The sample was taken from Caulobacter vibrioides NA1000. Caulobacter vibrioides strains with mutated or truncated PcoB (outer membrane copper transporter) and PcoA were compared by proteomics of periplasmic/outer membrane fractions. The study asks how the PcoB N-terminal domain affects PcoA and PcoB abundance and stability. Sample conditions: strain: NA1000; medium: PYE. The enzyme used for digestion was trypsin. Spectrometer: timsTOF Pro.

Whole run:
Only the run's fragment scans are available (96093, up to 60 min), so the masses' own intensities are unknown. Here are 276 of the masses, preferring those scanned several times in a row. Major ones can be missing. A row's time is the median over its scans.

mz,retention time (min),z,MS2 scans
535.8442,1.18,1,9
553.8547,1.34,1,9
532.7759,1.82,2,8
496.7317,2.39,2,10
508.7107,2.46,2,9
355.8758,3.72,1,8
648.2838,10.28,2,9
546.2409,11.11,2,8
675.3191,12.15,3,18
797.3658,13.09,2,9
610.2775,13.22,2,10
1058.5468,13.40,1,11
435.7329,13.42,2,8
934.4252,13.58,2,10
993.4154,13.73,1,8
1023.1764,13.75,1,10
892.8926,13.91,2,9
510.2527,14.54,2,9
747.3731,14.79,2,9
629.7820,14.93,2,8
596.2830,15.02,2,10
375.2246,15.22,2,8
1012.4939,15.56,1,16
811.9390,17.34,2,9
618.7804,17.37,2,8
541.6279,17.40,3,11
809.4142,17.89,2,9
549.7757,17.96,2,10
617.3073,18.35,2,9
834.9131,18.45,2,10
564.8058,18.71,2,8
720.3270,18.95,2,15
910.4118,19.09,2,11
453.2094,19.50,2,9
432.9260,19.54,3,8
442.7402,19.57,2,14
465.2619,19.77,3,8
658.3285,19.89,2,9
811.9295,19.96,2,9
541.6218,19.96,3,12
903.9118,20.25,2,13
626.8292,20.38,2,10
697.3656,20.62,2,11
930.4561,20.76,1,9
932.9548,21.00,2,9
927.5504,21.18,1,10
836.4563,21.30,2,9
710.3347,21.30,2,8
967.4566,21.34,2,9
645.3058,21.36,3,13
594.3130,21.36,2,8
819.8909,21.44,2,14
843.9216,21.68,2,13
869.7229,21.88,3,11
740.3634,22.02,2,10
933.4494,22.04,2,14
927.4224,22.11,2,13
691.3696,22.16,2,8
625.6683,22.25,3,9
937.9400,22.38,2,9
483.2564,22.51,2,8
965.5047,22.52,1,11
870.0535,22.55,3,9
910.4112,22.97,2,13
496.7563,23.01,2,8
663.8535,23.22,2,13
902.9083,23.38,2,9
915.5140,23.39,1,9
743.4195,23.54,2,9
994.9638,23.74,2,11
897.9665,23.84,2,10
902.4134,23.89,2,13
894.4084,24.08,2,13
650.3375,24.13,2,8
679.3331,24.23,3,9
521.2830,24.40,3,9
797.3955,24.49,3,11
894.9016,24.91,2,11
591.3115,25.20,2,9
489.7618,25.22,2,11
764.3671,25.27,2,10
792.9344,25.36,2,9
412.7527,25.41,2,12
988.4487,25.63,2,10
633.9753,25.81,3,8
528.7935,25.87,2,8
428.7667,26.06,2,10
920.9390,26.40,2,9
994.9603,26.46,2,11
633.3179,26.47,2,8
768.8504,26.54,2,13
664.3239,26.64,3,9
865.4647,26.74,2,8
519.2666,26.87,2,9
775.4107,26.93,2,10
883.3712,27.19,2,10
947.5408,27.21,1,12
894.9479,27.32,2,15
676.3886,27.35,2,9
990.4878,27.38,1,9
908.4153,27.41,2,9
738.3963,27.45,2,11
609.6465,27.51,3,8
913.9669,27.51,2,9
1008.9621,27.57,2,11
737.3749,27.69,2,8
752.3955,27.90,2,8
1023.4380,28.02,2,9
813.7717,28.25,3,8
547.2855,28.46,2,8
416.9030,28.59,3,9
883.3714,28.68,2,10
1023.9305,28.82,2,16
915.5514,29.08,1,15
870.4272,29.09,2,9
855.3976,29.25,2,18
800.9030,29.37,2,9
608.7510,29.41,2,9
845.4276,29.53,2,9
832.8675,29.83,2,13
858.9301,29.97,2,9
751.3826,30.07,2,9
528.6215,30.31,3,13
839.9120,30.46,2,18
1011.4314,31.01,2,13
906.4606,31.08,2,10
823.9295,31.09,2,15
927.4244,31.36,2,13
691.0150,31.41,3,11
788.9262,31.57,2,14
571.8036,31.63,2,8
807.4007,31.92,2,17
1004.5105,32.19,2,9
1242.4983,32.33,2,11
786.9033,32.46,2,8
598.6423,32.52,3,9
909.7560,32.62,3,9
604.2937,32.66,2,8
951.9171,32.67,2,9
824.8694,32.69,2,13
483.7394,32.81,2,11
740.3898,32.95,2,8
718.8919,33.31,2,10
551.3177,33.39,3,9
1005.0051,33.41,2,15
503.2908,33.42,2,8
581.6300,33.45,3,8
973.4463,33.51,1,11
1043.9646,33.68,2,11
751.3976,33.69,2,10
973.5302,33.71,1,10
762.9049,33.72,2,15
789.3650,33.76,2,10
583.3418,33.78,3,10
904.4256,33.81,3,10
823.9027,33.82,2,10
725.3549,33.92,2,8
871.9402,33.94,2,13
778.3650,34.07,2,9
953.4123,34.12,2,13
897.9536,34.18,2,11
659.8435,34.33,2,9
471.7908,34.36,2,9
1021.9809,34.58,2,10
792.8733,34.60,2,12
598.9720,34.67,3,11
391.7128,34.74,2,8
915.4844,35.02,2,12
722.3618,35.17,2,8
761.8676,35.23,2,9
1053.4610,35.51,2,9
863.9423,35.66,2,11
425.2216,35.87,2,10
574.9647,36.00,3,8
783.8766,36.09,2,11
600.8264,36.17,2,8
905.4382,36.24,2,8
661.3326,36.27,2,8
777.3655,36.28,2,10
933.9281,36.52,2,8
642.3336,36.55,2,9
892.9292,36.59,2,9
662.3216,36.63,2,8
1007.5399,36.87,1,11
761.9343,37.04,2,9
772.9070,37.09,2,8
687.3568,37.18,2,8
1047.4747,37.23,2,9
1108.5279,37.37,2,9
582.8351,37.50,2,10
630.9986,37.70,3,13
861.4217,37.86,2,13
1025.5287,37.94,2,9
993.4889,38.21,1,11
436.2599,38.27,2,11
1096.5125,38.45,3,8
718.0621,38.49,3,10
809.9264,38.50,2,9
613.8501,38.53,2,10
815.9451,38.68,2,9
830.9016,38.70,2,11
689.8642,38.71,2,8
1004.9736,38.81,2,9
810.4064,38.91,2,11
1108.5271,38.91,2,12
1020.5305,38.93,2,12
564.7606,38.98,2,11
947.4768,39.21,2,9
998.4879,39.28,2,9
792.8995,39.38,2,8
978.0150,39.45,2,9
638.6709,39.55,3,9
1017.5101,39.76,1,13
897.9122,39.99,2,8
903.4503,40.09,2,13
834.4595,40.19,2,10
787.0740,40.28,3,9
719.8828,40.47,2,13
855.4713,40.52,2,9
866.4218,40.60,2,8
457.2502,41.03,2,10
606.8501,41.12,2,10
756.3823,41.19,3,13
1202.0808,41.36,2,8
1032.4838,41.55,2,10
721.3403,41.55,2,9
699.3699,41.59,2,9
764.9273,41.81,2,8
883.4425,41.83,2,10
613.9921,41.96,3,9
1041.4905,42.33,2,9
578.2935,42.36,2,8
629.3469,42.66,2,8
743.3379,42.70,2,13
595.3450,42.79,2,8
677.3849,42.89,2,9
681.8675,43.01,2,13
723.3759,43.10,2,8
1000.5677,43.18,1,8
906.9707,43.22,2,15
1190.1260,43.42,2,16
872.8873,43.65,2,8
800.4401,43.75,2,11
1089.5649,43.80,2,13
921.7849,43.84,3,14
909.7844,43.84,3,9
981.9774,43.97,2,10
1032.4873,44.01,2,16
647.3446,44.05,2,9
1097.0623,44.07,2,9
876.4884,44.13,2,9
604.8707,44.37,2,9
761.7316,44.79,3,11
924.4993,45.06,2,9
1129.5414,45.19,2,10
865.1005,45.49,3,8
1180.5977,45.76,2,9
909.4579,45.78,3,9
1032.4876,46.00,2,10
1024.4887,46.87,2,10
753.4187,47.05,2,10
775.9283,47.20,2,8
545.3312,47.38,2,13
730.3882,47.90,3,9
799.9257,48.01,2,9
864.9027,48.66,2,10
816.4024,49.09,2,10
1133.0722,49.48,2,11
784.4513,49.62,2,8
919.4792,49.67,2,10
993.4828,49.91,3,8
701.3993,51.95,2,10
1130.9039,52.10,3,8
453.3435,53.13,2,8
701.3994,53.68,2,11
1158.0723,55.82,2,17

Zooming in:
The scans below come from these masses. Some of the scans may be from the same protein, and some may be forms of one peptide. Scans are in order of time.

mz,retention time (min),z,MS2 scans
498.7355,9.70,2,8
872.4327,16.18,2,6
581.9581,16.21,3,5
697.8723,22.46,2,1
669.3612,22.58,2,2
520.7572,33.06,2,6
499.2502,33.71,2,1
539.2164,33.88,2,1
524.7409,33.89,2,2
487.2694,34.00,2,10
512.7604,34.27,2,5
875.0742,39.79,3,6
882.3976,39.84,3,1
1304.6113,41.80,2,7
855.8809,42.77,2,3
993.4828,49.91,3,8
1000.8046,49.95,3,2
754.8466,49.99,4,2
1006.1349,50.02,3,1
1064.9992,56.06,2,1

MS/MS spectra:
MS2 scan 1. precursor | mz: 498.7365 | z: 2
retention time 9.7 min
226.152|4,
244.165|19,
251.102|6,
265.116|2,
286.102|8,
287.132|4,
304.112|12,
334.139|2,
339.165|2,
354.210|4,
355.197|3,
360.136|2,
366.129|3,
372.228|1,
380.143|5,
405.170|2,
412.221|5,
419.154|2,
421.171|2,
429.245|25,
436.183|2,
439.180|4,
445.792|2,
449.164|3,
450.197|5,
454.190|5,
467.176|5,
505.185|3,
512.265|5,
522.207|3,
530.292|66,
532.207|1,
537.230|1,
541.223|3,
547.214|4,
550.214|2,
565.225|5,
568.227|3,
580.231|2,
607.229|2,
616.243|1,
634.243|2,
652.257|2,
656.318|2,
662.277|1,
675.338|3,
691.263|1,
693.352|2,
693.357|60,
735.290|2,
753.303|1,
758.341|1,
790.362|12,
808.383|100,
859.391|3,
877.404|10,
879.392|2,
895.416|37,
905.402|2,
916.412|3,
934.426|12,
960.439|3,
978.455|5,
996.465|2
Ion assignments: y2 +PK at 244.17, y3 +Q at 372.23, y4 +G at 429.25, y5 +T at 530.29, y6 +Y at 693.36, y7 +D at 808.38, y8 +S at 895.42, b3 +TSD at 304.11, b4 +Y at 467.18, b5 +T at 568.23, b7 +GQ at 753.30, y2-H2O at 226.15, y3-NH3 at 355.20, y4-NH3 at 412.22, y8-H2O at 877.40, b3-H2O at 286.10, b4-H2O at 449.16, b5-H2O at 550.21, b6-H2O at 607.23, b7-H2O at 735.29, a4 at 439.18, precursor at 996.47, internal YT at 265.12, internal TGQ at 287.13, internal SDY at 366.13, internal DYT at 380.14, internal YTGQ at 450.20
Best hit: TSDYTGQPK, almost certain, 99%

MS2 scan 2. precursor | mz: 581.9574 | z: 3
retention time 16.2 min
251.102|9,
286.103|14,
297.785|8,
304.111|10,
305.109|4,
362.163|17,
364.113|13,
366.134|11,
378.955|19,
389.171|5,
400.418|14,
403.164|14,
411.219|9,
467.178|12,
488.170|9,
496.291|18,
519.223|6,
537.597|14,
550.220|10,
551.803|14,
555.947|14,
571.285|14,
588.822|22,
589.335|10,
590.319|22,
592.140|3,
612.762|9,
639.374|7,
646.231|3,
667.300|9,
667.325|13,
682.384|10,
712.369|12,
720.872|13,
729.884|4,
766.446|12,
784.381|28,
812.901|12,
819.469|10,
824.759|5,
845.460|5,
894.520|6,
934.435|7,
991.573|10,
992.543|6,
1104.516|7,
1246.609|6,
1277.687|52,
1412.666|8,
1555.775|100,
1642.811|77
Relative to scan 1, the neutral mass is about 747.39 Da heavier. The peaks in common include that scan's b3 and b4. Moved by the same mass: that scan's y2 to 991.57 (y8 here), y5 to 1277.69 (y11 here), y7 to 1555.78 (y13 here), y8 to 1642.81 (y14 here).
Ion assignments: y3 +TYK at 411.22, y7 at 894.52, y8 +P at 991.57, y8 2+ at 496.29, y10 2+ +GQ at 588.82, y11 +T at 1277.69, y12 2+ +Y at 720.87, y13 +D at 1555.78, y14 +S at 1642.81, b3 +TSD at 304.11, b4 +Y at 467.18, b12 2+ at 667.33, y9-NH3 2+ at 551.80, y12-NH3 2+ at 712.37, y14-H2O 2+ at 812.90, b3-H2O at 286.10, b5-H2O at 550.22, internal PK(+57.02)AVQT at 682.38
Best hit: TSDYTGQPK(+57.02)AVQTYK, more likely than not, 70%

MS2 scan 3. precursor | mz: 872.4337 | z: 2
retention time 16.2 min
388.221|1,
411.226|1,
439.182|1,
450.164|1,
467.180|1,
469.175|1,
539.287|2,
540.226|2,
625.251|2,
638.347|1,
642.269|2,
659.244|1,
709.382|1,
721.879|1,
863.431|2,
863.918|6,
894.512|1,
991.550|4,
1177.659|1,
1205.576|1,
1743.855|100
Ion assignments: y3 +TYK at 411.23, y4 +Q at 539.29, y5 +V at 638.35, y6 +A at 709.38, y7 +K(+57.02) at 894.51, y8 +P at 991.55, b4 at 467.18, b6 +TG at 625.25, b11 at 1205.58, a4 at 439.18, precursor-H2O 2+ at 863.43, precursor-NH3 2+ at 863.92, precursor at 1743.86
Best hit: TSDYTGQPK(+57.02)AVQTYK, more likely than not, 75%

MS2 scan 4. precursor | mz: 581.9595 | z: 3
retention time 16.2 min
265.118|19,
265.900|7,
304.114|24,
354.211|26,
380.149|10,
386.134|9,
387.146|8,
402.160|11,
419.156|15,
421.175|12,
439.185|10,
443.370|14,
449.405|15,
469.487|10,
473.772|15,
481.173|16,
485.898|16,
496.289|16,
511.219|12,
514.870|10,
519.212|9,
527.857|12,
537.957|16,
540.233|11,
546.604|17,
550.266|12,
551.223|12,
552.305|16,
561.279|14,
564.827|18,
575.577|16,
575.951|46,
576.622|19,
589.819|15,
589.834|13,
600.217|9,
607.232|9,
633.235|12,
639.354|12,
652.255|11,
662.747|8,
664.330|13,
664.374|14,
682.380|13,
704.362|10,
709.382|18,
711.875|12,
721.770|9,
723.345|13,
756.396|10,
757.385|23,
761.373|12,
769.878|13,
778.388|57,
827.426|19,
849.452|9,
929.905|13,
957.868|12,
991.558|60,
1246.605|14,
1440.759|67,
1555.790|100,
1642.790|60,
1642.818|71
Ion assignments: y6 at 709.38, y8 +PK(+57.02) at 991.56, y8 2+ at 496.29, y11 2+ +TGQ at 639.35, y12 +Y at 1440.76, y13 +D at 1555.79, y13 2+ at 778.39, y14 +S at 1642.82, b3 +TSD at 304.11, y12-H2O 2+ at 711.88, y13-NH3 2+ at 769.88, b6-H2O at 607.23, precursor-H2O 3+ at 575.95, internal YT at 265.12, internal DYT at 380.15
Best hit: TSDYTGQPK(+57.02)AVQTYK, about even, 40%

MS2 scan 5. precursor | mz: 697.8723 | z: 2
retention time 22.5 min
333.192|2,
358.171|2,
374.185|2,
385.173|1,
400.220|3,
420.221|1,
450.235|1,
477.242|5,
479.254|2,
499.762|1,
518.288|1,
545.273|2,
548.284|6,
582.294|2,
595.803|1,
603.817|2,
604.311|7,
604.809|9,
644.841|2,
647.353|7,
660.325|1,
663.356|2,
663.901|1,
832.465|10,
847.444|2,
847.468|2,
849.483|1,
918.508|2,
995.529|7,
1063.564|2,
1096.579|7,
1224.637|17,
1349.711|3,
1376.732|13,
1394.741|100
Ion assignments: y2 +WK at 333.19, y3 +S at 420.22, y4 +G at 477.24, y5 +A at 548.28, y6 +V at 647.35, y7 +K(+57.02) at 832.47, y8 +Y at 995.53, y9 +T at 1096.58, y10 +Q at 1224.64, b4 at 400.22, b7 +YK(+57.02)V at 847.47, b8 +A at 918.51, y10-H2O 2+ at 603.82, y10-NH3 2+ at 604.31, b5-H2O at 545.27, precursor at 1394.74, internal TYK(+57.02) at 450.24, y10-NH3 2+ 13C at 604.81
Best hit: AVQTYK(+57.02)VAGSWK, highly likely, 90%

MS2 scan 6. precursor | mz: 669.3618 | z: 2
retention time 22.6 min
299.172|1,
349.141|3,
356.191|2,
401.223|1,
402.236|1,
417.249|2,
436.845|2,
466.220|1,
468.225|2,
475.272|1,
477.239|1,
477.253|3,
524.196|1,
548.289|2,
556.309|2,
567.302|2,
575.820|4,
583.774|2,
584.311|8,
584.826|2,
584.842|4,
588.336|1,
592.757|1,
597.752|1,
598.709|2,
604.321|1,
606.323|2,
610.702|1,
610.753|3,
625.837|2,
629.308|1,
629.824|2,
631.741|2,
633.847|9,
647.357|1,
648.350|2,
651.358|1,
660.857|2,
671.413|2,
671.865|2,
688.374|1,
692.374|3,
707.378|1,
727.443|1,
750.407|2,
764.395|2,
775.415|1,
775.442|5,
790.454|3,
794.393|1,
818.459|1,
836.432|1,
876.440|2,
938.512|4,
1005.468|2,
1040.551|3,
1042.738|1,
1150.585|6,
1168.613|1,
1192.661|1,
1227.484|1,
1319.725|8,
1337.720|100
Compared with scan 5, the neutral mass is about 57.02 Da lighter. Shared peaks include scan 5's y4, y5 and y6. Moved by the same mass: that scan's b7 to 790.45, y7 to 775.44, y8 to 938.51.
Ion assignments: y4 at 477.24, y5 +A at 548.29, y6 +V at 647.36, y7 +K at 775.44, y8 +Y at 938.51, y10 2+ +QT at 584.31, y11 2+ +V at 633.85, b3 +AVQ at 299.17, b7 at 790.45, y10-NH3 at 1150.59, precursor-NH3 2+ at 660.86, precursor at 1337.72
Best hit: AVQTYKVAGSWK, almost certain, 99%

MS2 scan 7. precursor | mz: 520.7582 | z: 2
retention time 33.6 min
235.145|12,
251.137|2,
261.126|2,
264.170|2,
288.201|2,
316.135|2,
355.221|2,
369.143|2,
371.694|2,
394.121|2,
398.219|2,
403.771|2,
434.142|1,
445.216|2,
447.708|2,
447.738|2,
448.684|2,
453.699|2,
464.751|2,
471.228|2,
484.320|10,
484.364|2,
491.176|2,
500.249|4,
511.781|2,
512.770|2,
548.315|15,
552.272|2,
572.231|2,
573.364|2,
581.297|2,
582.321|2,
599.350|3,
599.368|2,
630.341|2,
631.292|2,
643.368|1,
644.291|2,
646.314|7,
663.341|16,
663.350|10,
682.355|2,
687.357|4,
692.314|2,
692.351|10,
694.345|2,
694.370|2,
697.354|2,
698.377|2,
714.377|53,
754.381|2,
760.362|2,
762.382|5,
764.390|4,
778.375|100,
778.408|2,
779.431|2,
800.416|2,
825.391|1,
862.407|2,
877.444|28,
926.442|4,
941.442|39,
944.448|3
Ion assignments: y2 +LR at 288.20, y4 +LM(+15.99) at 548.32, y5 +D at 663.35, y6 +D at 778.38, y7 +Y at 941.44, y7 2+ at 471.23, y5-CH4SO at 599.35, y5-NH3 at 646.31, y6-CH4SO at 714.38, y6-H2O at 760.36, y7-CH4SO at 877.44, a2 at 235.15, internal LM(+15.99) at 261.13
Best hit: VYDDLM(+15.99)LR, almost certain, 99%

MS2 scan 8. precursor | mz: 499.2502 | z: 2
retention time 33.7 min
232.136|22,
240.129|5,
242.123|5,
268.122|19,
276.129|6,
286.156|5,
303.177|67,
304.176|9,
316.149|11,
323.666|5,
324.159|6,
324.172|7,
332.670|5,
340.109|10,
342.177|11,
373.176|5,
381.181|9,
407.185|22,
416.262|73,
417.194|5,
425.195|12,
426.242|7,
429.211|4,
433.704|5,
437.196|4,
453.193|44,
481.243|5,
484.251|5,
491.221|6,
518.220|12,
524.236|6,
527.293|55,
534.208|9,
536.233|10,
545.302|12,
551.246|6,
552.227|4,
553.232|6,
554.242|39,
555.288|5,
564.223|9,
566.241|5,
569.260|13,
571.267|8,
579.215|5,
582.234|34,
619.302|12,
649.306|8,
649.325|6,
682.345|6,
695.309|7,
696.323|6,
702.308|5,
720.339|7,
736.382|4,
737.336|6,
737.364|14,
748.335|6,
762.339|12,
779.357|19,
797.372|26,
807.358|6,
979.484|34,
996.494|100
Ion assignments: y2 +GR at 232.14, y3 +A at 303.18, y4 +L at 416.26, y5 +E at 545.30, y7 +D(+23.96)L at 797.37, b3 +SLD(+23.96) at 340.11, b4 +L at 453.19, b5 +E at 582.23, b6 +L at 695.31, y5-H2O at 527.29, y7-H2O at 779.36, b5-H2O at 564.22, b7-H2O at 748.34, a4 at 425.20, a5 at 554.24
Best hit: SLDLELAGR, carrying an aluminium ion in place of three protons (+23.958 Da) at an undetermined site, highly likely, 90%

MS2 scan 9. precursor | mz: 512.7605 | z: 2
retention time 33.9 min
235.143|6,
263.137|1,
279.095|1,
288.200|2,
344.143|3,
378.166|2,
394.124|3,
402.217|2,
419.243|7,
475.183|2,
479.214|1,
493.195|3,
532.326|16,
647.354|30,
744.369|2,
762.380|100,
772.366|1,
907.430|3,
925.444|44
Against scan 7, the neutral mass is about 16.00 Da lighter. Shared peaks include that scan's y2. Moved by the same mass: that scan's y4 to 532.33, y5 to 647.35, y6 to 762.38, y7 to 925.44.
Ion assignments: y2 +LR at 288.20, y3 +M at 419.24, y4 +L at 532.33, y5 +D at 647.35, y6 +D at 762.38, y7 +Y at 925.44, b2 +VY at 263.14, b3 +D at 378.17, b4 +D at 493.20, y3-NH3 at 402.22, y6-H2O at 744.37, y7-H2O at 907.43, b4-H2O at 475.18, a2 at 235.14, internal YD at 279.10, internal DDL at 344.14, internal YDD at 394.12
Best hit: VYDDLMLR, almost certain, 99%

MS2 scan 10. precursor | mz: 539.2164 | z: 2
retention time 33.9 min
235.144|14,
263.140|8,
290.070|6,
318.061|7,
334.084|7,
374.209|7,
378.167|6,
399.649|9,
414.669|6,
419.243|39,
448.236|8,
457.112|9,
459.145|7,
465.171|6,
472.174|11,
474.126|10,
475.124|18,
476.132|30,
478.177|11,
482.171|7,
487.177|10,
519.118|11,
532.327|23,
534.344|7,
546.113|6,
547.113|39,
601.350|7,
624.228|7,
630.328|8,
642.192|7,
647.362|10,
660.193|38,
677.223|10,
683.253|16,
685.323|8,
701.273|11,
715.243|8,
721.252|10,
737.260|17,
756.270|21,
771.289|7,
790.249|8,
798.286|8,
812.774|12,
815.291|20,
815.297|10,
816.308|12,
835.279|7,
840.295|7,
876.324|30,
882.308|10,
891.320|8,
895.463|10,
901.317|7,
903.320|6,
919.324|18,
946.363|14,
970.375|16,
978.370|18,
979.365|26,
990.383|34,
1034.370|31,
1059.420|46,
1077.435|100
Compared with scan 9, this peptide measures about 52.91 Da heavier. The peaks in common include scan 9's b2, y3, y4 and y5. Moved by the same mass: scan 9's b4 to 546.11, y6 to 815.29, y7 to 978.37.
Ion assignments: y3 +MLR at 419.24, y4 +L at 532.33, y5 +D at 647.36, y6 +D(+52.91) at 815.29, y7 +Y at 978.37, b2 +VY at 263.14, b4 +D(+52.91)D at 546.11, b6 +LM at 790.25, b7 +L at 903.32, y5-NH3 at 630.33, y6-NH3 at 798.29, a2 at 235.14, precursor at 1077.44
Best hit: VYDDLMLR, carrying an iron(III) ion in place of three protons (+52.911 Da) at an undetermined site, highly likely, 90%

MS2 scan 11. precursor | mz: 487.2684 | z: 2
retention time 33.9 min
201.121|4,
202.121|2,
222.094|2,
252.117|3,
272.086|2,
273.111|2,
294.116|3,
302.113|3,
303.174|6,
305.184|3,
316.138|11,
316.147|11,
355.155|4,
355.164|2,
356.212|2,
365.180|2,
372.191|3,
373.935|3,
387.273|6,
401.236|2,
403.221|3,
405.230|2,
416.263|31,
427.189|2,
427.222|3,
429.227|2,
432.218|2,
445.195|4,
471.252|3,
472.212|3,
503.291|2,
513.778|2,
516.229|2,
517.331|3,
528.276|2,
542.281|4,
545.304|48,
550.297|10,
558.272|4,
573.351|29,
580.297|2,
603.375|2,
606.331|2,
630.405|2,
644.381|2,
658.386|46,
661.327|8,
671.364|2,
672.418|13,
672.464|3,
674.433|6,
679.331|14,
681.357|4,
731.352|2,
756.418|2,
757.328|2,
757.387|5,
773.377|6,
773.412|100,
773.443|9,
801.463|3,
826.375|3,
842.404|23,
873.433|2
Relative to scan 8, the neutral mass is about 23.96 Da lighter. Recurring here: scan 8's y3, y4 and y5. Shifted by that mass: that scan's b3 to 316.15, b4 to 429.23, b5 to 558.27, y7 to 773.41.
Ion assignments: y3 +AGR at 303.17, y4 +L at 416.26, y5 +E at 545.30, y6 +L at 658.39, y7 +D at 773.41, b2 +SL at 201.12, b3 +D at 316.15, b4 +L at 429.23, b5 +E at 558.27, b6 +L at 671.36, y5-NH3 at 528.28, a4 at 401.24
Best hit: SLDLELAGR, almost certain, 99%

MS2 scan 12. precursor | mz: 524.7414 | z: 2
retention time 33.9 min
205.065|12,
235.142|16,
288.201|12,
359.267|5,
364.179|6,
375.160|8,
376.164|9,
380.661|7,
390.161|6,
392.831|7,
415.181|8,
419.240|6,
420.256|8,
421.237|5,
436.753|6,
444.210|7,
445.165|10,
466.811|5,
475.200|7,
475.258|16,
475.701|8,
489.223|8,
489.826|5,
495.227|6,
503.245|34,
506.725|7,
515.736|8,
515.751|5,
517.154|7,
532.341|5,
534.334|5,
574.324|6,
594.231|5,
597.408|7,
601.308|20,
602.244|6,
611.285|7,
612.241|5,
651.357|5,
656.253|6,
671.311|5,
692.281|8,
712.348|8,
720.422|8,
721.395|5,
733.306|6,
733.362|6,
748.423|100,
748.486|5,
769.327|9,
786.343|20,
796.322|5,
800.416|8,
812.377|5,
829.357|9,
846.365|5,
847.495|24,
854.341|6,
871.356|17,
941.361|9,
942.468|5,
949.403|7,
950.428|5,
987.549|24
Compared with scan 9, the neutral mass is about 23.96 Da heavier. Recurring here: that scan's y2 and y3. Moved by the same mass: scan 9's b4 to 517.15, y5 to 671.31, y6 to 786.34, y7 to 949.40.
Ion assignments: y2 +LR at 288.20, y3 +M at 419.24, y5 +D(+23.96)L at 671.31, y6 +D at 786.34, y7 +Y at 949.40, y7 2+ at 475.20, b4 at 517.15, y6-NH3 at 769.33, a2 at 235.14, precursor-H2O 2+ at 515.74, y7 2+ 13C at 475.70
Best hit: VYDDLMLR with an aluminium ion in place of three protons (+23.958 Da); the site is not settled, more likely than not, 75%

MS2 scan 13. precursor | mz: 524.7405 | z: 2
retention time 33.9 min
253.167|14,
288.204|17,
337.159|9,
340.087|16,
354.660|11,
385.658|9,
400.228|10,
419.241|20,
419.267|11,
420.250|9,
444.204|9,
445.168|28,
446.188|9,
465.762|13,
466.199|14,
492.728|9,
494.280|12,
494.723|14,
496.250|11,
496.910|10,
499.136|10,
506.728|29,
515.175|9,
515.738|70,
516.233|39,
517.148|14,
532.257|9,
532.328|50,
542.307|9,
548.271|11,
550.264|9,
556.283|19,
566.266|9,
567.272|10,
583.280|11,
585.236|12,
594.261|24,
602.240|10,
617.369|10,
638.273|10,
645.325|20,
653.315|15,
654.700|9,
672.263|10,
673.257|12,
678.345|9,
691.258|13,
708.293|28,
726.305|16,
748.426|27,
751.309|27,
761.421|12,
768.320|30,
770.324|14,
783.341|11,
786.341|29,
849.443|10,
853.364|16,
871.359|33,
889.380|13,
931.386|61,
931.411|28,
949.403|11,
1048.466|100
Against scan 9, the neutral mass is about 23.96 Da heavier. Shared peaks include that scan's y2, y3 and y4. Moved by the same mass: that scan's b4 to 517.15, y6 to 786.34, y7 to 949.40.
Ion assignments: y2 +LR at 288.20, y3 +M at 419.24, y4 +L at 532.33, y6 +DD(+23.96) at 786.34, y7 +Y at 949.40, b4 at 517.15, y6-H2O at 768.32, y7-H2O at 931.39, y7-H2O 2+ at 466.20, b4-H2O at 499.14, precursor-H2O 2+ at 515.74, precursor-NH3 2+ at 516.23, precursor at 1048.47
Best hit: VYDDLMLR and an aluminium ion in place of three protons (+23.958 Da), position not fixed by the fragments, highly likely, 90%

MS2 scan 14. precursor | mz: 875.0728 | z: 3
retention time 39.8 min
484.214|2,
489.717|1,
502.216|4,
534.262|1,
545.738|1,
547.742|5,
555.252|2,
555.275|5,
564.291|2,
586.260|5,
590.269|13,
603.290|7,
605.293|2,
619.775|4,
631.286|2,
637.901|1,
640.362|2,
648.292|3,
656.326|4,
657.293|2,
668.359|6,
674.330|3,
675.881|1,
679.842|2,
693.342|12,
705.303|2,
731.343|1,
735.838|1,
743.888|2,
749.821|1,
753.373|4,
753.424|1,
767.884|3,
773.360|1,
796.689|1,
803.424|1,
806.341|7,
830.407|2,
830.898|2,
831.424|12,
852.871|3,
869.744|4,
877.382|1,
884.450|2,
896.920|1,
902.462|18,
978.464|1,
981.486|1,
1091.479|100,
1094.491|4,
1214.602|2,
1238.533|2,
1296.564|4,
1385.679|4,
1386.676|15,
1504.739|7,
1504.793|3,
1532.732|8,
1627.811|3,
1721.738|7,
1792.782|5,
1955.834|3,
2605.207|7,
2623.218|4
Ion assignments: y5 at 590.27, y6 +D at 705.30, y7 +T at 806.34, y8 +A at 877.38, y9 2+ +T at 489.72, y10 +P(+15.99) at 1091.48, y11 +F at 1238.53, y11 2+ at 619.78, y12 2+ +G at 648.29, y16 at 1721.74, y17 +A at 1792.78, y18 +Y at 1955.83, b6 at 555.28, b7 +L at 668.36, b8 +Y at 831.42, b9 +A at 902.46, b12 +PQS at 1214.60, b14 +NG at 1385.68, b15 +F at 1532.73, y16-NH3 2+ at 852.87, b9-H2O at 884.45, b10-H2O at 981.49, a7 at 640.36, a8 at 803.42, a15 at 1504.74, internal PQSNG at 484.21, internal P(+15.99)TATD at 502.22, internal PQSNGF at 631.29
Best hit: APSIGELYAPQSNGFP(+15.99)TATDPC(+57.02)SAR, highly likely, 90%

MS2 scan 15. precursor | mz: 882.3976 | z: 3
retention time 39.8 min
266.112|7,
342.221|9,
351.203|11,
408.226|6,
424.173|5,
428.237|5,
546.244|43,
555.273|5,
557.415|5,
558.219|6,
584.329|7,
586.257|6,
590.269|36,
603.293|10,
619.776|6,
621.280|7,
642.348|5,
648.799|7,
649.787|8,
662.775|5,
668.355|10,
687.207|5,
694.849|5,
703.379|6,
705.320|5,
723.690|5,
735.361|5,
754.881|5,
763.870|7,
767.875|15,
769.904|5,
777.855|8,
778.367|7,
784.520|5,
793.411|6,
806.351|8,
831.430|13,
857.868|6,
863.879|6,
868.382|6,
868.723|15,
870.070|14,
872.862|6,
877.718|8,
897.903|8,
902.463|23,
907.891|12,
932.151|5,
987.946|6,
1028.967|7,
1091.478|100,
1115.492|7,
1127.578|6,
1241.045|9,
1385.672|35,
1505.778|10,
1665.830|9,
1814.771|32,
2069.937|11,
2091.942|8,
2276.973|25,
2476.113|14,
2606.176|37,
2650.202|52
Ion assignments: y5 at 590.27, y17 at 1814.77, y17 2+ at 907.89, y21 at 2276.97, b6 at 555.27, b7 +L at 668.36, b8 +Y at 831.43, b9 +A at 902.46, b11 +PQ at 1127.58, b14 +SNG at 1385.67, b4-H2O at 351.20, b5-H2O at 408.23
Best hit: APSIGELYAPQSNGFPTATDPC(+57.02)SAR and a potassium ion in place of a proton (+37.956 Da), position not fixed by the fragments, about even, 40%

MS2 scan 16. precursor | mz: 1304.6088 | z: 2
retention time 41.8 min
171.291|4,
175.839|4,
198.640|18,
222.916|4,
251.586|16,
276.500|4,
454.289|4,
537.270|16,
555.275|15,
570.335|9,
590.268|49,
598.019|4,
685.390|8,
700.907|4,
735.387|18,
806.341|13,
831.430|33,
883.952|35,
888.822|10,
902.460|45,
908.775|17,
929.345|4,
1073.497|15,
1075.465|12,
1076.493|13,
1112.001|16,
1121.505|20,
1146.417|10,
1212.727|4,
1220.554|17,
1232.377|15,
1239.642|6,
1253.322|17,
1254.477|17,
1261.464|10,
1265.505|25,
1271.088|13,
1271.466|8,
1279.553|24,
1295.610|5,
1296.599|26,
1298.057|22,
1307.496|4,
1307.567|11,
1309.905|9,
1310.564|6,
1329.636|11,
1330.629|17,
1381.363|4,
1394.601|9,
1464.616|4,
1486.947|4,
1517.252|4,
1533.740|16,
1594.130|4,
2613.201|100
Against scan 14, this peptide measures about 14.99 Da lighter. The peaks in common include that scan's b6, b8, b9, y5 and y7.
Ion assignments: y5 at 590.27, y7 +TD at 806.34, y10 +PTA at 1075.47, y12 +GF at 1279.55, y13 +N(+0.98) at 1394.60, y23 2+ at 1220.55, b6 at 555.28, b8 +LY at 831.43, b9 +A at 902.46, b13 at 1329.64, b15 +GF at 1533.74, y14-NH3 at 1464.62, y21-NH3 2+ at 1112.00, b6-H2O at 537.27, precursor-H2O 2+ at 1295.61, b13 13C at 1330.63
Best hit: APSIGELYAPQSN(+0.98)GFPTATDPC(+57.02)SAR, highly likely, 90%

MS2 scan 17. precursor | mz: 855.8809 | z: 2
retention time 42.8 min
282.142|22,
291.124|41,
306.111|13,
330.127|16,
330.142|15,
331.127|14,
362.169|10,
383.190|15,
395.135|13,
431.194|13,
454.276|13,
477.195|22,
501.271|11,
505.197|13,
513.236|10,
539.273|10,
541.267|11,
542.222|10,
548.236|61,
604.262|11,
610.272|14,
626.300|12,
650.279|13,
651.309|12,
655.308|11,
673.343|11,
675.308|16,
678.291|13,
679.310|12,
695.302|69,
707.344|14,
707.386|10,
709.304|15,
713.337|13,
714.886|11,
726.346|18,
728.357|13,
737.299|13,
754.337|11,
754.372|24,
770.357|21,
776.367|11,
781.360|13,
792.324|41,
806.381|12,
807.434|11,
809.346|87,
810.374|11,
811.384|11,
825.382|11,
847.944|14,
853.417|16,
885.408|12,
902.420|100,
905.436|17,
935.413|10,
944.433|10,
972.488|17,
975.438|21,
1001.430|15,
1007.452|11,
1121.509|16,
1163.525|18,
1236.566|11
Ion assignments: y3 +TGN at 291.12, y4 +A at 362.17, y9 at 902.42, y11 +FN at 1163.53, b3 +AEE at 330.13, b4 +F at 477.20, b5 +A at 548.24, b6 +F at 695.30, b7 +N at 809.35, b10 +PSQ at 1121.51, y9-NH3 at 885.41, b7-NH3 at 792.32, b9-H2O at 975.44, internal SQD at 331.13
Best hit: AEEFAFNPSQDLATGN, almost certain, 99%

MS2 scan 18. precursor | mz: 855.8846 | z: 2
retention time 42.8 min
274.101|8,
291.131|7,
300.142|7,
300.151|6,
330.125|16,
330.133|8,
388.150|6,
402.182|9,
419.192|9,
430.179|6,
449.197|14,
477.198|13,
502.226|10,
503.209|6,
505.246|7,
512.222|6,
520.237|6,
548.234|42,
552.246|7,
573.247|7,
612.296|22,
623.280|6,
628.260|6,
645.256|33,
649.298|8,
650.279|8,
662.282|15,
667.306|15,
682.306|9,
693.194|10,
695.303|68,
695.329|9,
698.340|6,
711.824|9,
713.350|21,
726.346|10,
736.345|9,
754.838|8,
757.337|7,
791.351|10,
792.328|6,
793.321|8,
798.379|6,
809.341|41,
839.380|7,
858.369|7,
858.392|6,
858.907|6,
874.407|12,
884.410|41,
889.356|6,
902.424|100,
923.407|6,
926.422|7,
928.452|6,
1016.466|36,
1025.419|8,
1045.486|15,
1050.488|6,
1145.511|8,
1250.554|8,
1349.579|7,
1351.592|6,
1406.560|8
The same precursor as scan 17 and at about the same time. Shared peaks include scan 17's b3, b4, b5, b6, b7, y3 and y9.
Ion assignments: y3 +TGN at 291.13, y9 at 902.42, y10 +N at 1016.47, b3 +AEE at 330.13, b4 +F at 477.20, b5 +A at 548.23, b6 +F at 695.30, b7 +N at 809.34, y3-NH3 at 274.10, y6-NH3 at 573.25, y9-H2O at 884.41, y11-H2O at 1145.51, b7-NH3 at 792.33, a5 at 520.24, a6 at 667.31, internal PSQDLA at 612.30
Best hit: AEEFAFNPSQDLATGN, highly likely, 90%

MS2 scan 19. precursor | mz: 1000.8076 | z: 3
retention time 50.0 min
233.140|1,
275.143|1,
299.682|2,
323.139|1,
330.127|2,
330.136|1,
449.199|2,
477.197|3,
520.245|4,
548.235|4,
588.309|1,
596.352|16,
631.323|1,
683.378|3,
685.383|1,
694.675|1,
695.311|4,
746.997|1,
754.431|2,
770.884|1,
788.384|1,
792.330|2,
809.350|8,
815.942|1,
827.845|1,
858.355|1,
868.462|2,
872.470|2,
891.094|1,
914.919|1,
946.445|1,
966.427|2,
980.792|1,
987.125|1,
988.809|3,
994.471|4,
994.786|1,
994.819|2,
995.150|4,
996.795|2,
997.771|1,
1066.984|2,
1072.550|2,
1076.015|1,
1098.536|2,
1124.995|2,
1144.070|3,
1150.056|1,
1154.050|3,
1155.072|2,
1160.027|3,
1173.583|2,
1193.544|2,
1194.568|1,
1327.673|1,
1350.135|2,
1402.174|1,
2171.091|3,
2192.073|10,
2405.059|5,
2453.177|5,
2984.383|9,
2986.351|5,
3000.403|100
Ion assignments: y6 at 596.35, y7 +S at 683.38, y8 +A at 754.43, y9 +N at 868.46, y11 +GF at 1072.55, y12 +T at 1173.58, y22 at 2192.07, y24 +FN at 2453.18, y26 3+ +FA at 891.09, b3 +AEE at 330.13, b4 +F at 477.20, b5 +A at 548.24, b6 +F at 695.31, b7 +N at 809.35, b23 at 2405.06, y16-H2O 2+ at 770.88, b7-NH3 at 792.33, a4 at 449.20, precursor at 3000.40
Best hit: AEEFAFNPSQDLATGNLTGFNASPPVAGR and a sodium ion in place of a proton (+21.982 Da), position not fixed by the fragments, about even, 40%

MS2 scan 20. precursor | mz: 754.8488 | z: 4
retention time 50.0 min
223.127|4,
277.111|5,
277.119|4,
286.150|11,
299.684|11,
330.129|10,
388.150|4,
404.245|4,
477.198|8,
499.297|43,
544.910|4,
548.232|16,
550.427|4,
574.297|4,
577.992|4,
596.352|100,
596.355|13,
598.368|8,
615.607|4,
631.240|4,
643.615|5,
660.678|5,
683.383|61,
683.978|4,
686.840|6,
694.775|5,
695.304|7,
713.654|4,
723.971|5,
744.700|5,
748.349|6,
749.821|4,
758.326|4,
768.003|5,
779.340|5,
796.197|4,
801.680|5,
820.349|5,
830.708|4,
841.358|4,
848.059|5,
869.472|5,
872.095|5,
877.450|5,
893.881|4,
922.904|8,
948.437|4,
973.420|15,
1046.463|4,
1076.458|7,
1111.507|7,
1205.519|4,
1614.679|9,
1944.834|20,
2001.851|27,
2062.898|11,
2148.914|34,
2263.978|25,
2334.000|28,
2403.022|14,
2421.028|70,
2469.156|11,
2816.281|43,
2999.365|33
Ion assignments: y5 at 499.30, y6 +P at 596.35, y7 +S at 683.38, y24 at 2469.16, y27 +EFA at 2816.28, b3 +AEE at 330.13, b4 +F at 477.20, b5 +A at 548.23, b6 +F at 695.30, b18 at 1944.83, b19 +G at 2001.85, b20 +F at 2148.91, b22 +NA at 2334.00, b23 +S at 2421.03, y3-NH3 at 286.15, b23-H2O at 2403.02, internal EF at 277.12
Best hit: AEEFAFNPSQDLATGNLTGFNASPPVAGR with a calcium ion in place of two protons (+37.947 Da) (unlocalised), about even, 40%

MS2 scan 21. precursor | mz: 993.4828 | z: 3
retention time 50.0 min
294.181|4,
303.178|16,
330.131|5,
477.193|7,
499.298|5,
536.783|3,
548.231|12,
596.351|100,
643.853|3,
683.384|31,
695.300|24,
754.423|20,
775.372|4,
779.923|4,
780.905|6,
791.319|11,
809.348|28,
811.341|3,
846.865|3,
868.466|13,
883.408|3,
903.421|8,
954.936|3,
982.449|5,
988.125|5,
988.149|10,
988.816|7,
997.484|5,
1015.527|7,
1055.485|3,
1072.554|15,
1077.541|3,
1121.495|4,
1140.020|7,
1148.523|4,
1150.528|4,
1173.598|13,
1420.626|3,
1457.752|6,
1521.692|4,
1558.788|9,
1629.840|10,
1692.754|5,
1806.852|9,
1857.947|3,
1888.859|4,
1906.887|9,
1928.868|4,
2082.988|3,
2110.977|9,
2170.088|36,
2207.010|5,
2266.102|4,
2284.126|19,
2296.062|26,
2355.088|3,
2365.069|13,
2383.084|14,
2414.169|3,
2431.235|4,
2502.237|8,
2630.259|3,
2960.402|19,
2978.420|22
Against scan 18, this peptide measures about 1267.67 Da heavier. Recurring here: scan 18's b3, b4, b5, b6 and b7. Moved by the same mass: that scan's y3 to 1558.79 (y16 here), y9 to 2170.09 (y22 here), y10 to 2284.13 (y23 here).
Ion assignments: y3 +AGR at 303.18, y5 +PV at 499.30, y6 +P at 596.35, y7 +S at 683.38, y8 +A at 754.42, y9 +N at 868.47, y10 +F at 1015.53, y11 +G at 1072.55, y11 2+ at 536.78, y12 +T at 1173.60, y13 2+ +L at 643.85, y15 +GN at 1457.75, y16 +T at 1558.79, y17 +A at 1629.84, y19 +DL at 1857.95, y22 +PSQ at 2170.09, y23 +N at 2284.13, y24 +F at 2431.24, y25 +A at 2502.24, b3 +AEE at 330.13, b4 +F at 477.19, b5 +A at 548.23, b6 +F at 695.30, b7 +N at 809.35, b10 +PSQ at 1121.50, b13 +DLA at 1420.63, b14 +T at 1521.69, b16 +GN at 1692.75, b18 +LT at 1906.89, b20 +GF at 2110.98, b22 +NA at 2296.06, b23 +S at 2383.08, y23-H2O at 2266.10, y24-NH3 at 2414.17, b18-H2O at 1888.86, b21-H2O at 2207.01, b23-H2O at 2365.07, a20 at 2082.99, a23 at 2355.09, precursor at 2978.42, internal PPV at 294.18
Best hit: AEEFAFNPSQDLATGNLTGFNASPPVAGR, almost certain, 99%

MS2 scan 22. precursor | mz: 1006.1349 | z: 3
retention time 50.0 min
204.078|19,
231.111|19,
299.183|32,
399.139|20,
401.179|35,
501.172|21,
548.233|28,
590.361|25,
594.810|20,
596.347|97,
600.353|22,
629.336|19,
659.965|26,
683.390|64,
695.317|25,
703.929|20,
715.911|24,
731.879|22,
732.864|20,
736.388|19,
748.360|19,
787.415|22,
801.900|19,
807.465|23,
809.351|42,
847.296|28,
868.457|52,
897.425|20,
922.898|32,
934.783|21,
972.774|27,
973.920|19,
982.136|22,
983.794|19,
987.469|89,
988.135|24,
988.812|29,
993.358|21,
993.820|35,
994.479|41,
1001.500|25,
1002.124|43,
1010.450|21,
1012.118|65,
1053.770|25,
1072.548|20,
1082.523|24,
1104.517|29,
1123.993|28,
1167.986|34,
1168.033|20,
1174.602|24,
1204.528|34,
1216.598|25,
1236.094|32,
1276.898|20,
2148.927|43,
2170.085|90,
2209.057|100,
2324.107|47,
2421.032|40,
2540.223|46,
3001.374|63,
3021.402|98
Ion assignments: y6 at 596.35, y7 +S at 683.39, y9 +NA at 868.46, y11 +GF at 1072.55, y22 2+ at 1104.52, y25 +AFN at 2540.22, b5 at 548.23, b6 +F at 695.32, b7 +N at 809.35, b20 at 2148.93, b23 +NAS at 2421.03
Best hit: AEEFAFNPSQDLATGNLTGFNASPPVAGR plus a potassium ion in place of a proton (+37.956 Da), site not determined, about even, 40%

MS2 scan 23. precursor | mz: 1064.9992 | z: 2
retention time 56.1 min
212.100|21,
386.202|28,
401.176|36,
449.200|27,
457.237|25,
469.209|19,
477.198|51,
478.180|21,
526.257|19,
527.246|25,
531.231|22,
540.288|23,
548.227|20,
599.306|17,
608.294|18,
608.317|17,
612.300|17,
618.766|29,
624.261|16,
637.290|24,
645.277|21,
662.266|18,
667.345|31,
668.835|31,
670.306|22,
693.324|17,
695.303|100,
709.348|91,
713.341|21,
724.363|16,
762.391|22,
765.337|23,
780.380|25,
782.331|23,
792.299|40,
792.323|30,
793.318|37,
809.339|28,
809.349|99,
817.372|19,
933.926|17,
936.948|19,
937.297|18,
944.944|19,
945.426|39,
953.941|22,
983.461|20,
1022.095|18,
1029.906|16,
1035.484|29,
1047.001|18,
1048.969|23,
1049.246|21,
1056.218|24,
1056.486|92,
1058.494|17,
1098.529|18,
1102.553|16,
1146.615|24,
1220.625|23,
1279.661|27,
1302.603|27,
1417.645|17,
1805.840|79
Compared with scan 18, this peptide measures about 418.23 Da heavier. The peaks in common include that scan's b4, b5, b6 and b7. Shifted by that mass: that scan's y3 to 709.35 (y7 here).
Ion assignments: y6 at 608.29, y7 +T at 709.35, y8 +A at 780.38, b4 at 477.20, b5 +A at 548.23, b6 +F at 695.30, b7 +N at 809.35, b17 at 1805.84, y8-H2O at 762.39, y14-NH3 at 1417.65, b7-NH3 at 792.32, a4 at 449.20, precursor-NH3 2+ at 1056.49, internal TGNL at 386.20, internal PSQDLA at 612.30
Best hit: AEEFAFNPSQDLATGNLTGF, highly likely, 90%

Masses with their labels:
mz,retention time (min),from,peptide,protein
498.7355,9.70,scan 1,TSDYTGQPK,TonB-dependent receptor (A0A0H3CBS1)
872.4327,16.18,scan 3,TSDYTGQPK(+57.02)AVQTYK (uncertain),"TonB-dependent receptor (A0A0H3CBS1), if the peptide is right"
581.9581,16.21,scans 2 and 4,TSDYTGQPK(+57.02)AVQTYK (uncertain),"TonB-dependent receptor (A0A0H3CBS1), if the peptide is right"
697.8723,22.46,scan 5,AVQTYK(+57.02)VAGSWK,TonB-dependent receptor (A0A0H3CBS1)
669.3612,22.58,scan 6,AVQTYKVAGSWK,TonB-dependent receptor (A0A0H3CBS1)
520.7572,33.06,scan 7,VYDDLM(+15.99)LR,TonB-dependent receptor (A0A0H3CBS1)
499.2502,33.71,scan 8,SLDLELAGR with an aluminium ion in place of three protons (+23.958 Da); the site is not settled,TonB-dependent receptor (A0A0H3CBS1)
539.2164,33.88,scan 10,"VYDDLMLR, carrying an iron(III) ion in place of three protons (+52.911 Da) at an undetermined site",TonB-dependent receptor (A0A0H3CBS1)
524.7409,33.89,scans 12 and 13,"VYDDLMLR, carrying an aluminium ion in place of three protons (+23.958 Da) at an undetermined site",TonB-dependent receptor (A0A0H3CBS1)
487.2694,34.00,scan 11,SLDLELAGR,TonB-dependent receptor (A0A0H3CBS1)
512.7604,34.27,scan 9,VYDDLMLR,TonB-dependent receptor (A0A0H3CBS1)
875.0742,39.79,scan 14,APSIGELYAPQSNGFP(+15.99)TATDPC(+57.02)SAR,TonB-dependent receptor (A0A0H3CBS1)
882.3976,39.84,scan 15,APSIGELYAPQSNGFPTATDPC(+57.02)SAR + a potassium ion in place of a proton (+37.956 Da) (site open) (only a guess),"TonB-dependent receptor (A0A0H3CBS1), if the peptide is right"
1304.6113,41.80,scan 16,APSIGELYAPQSN(+0.98)GFPTATDPC(+57.02)SAR,TonB-dependent receptor (A0A0H3CBS1)
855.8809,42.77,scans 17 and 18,AEEFAFNPSQDLATGN,TonB-dependent receptor (A0A0H3CBS1)
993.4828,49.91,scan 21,AEEFAFNPSQDLATGNLTGFNASPPVAGR,TonB-dependent receptor (A0A0H3CBS1)
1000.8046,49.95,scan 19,AEEFAFNPSQDLATGNLTGFNASPPVAGR + a sodium ion in place of a proton (+21.982 Da) (site open) (only a guess),"TonB-dependent receptor (A0A0H3CBS1), if the peptide is right"
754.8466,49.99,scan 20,AEEFAFNPSQDLATGNLTGFNASPPVAGR with a calcium ion in place of two protons (+37.947 Da); the site is not settled (only a guess),"TonB-dependent receptor (A0A0H3CBS1), if the peptide is right"
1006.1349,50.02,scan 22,"AEEFAFNPSQDLATGNLTGFNASPPVAGR plus a potassium ion in place of a proton (+37.956 Da), site not determined (only a guess)","TonB-dependent receptor (A0A0H3CBS1), if the peptide is right"
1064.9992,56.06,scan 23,AEEFAFNPSQDLATGNLTGF,TonB-dependent receptor (A0A0H3CBS1)

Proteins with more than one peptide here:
- Scans 1, 5, 6, 7, 8, 9, 10, 11, 13, 14, 16, 17, 18, 21 and 23: 8 peptides of TonB-dependent receptor (CCNA_02910, A0A0H3CBS1). These scans cover residues 555-583, 606-643 and 652-676 of its 979 residues. Scans 2, 3, 4, 12, 15, 19, 20 and 22 may belong here too.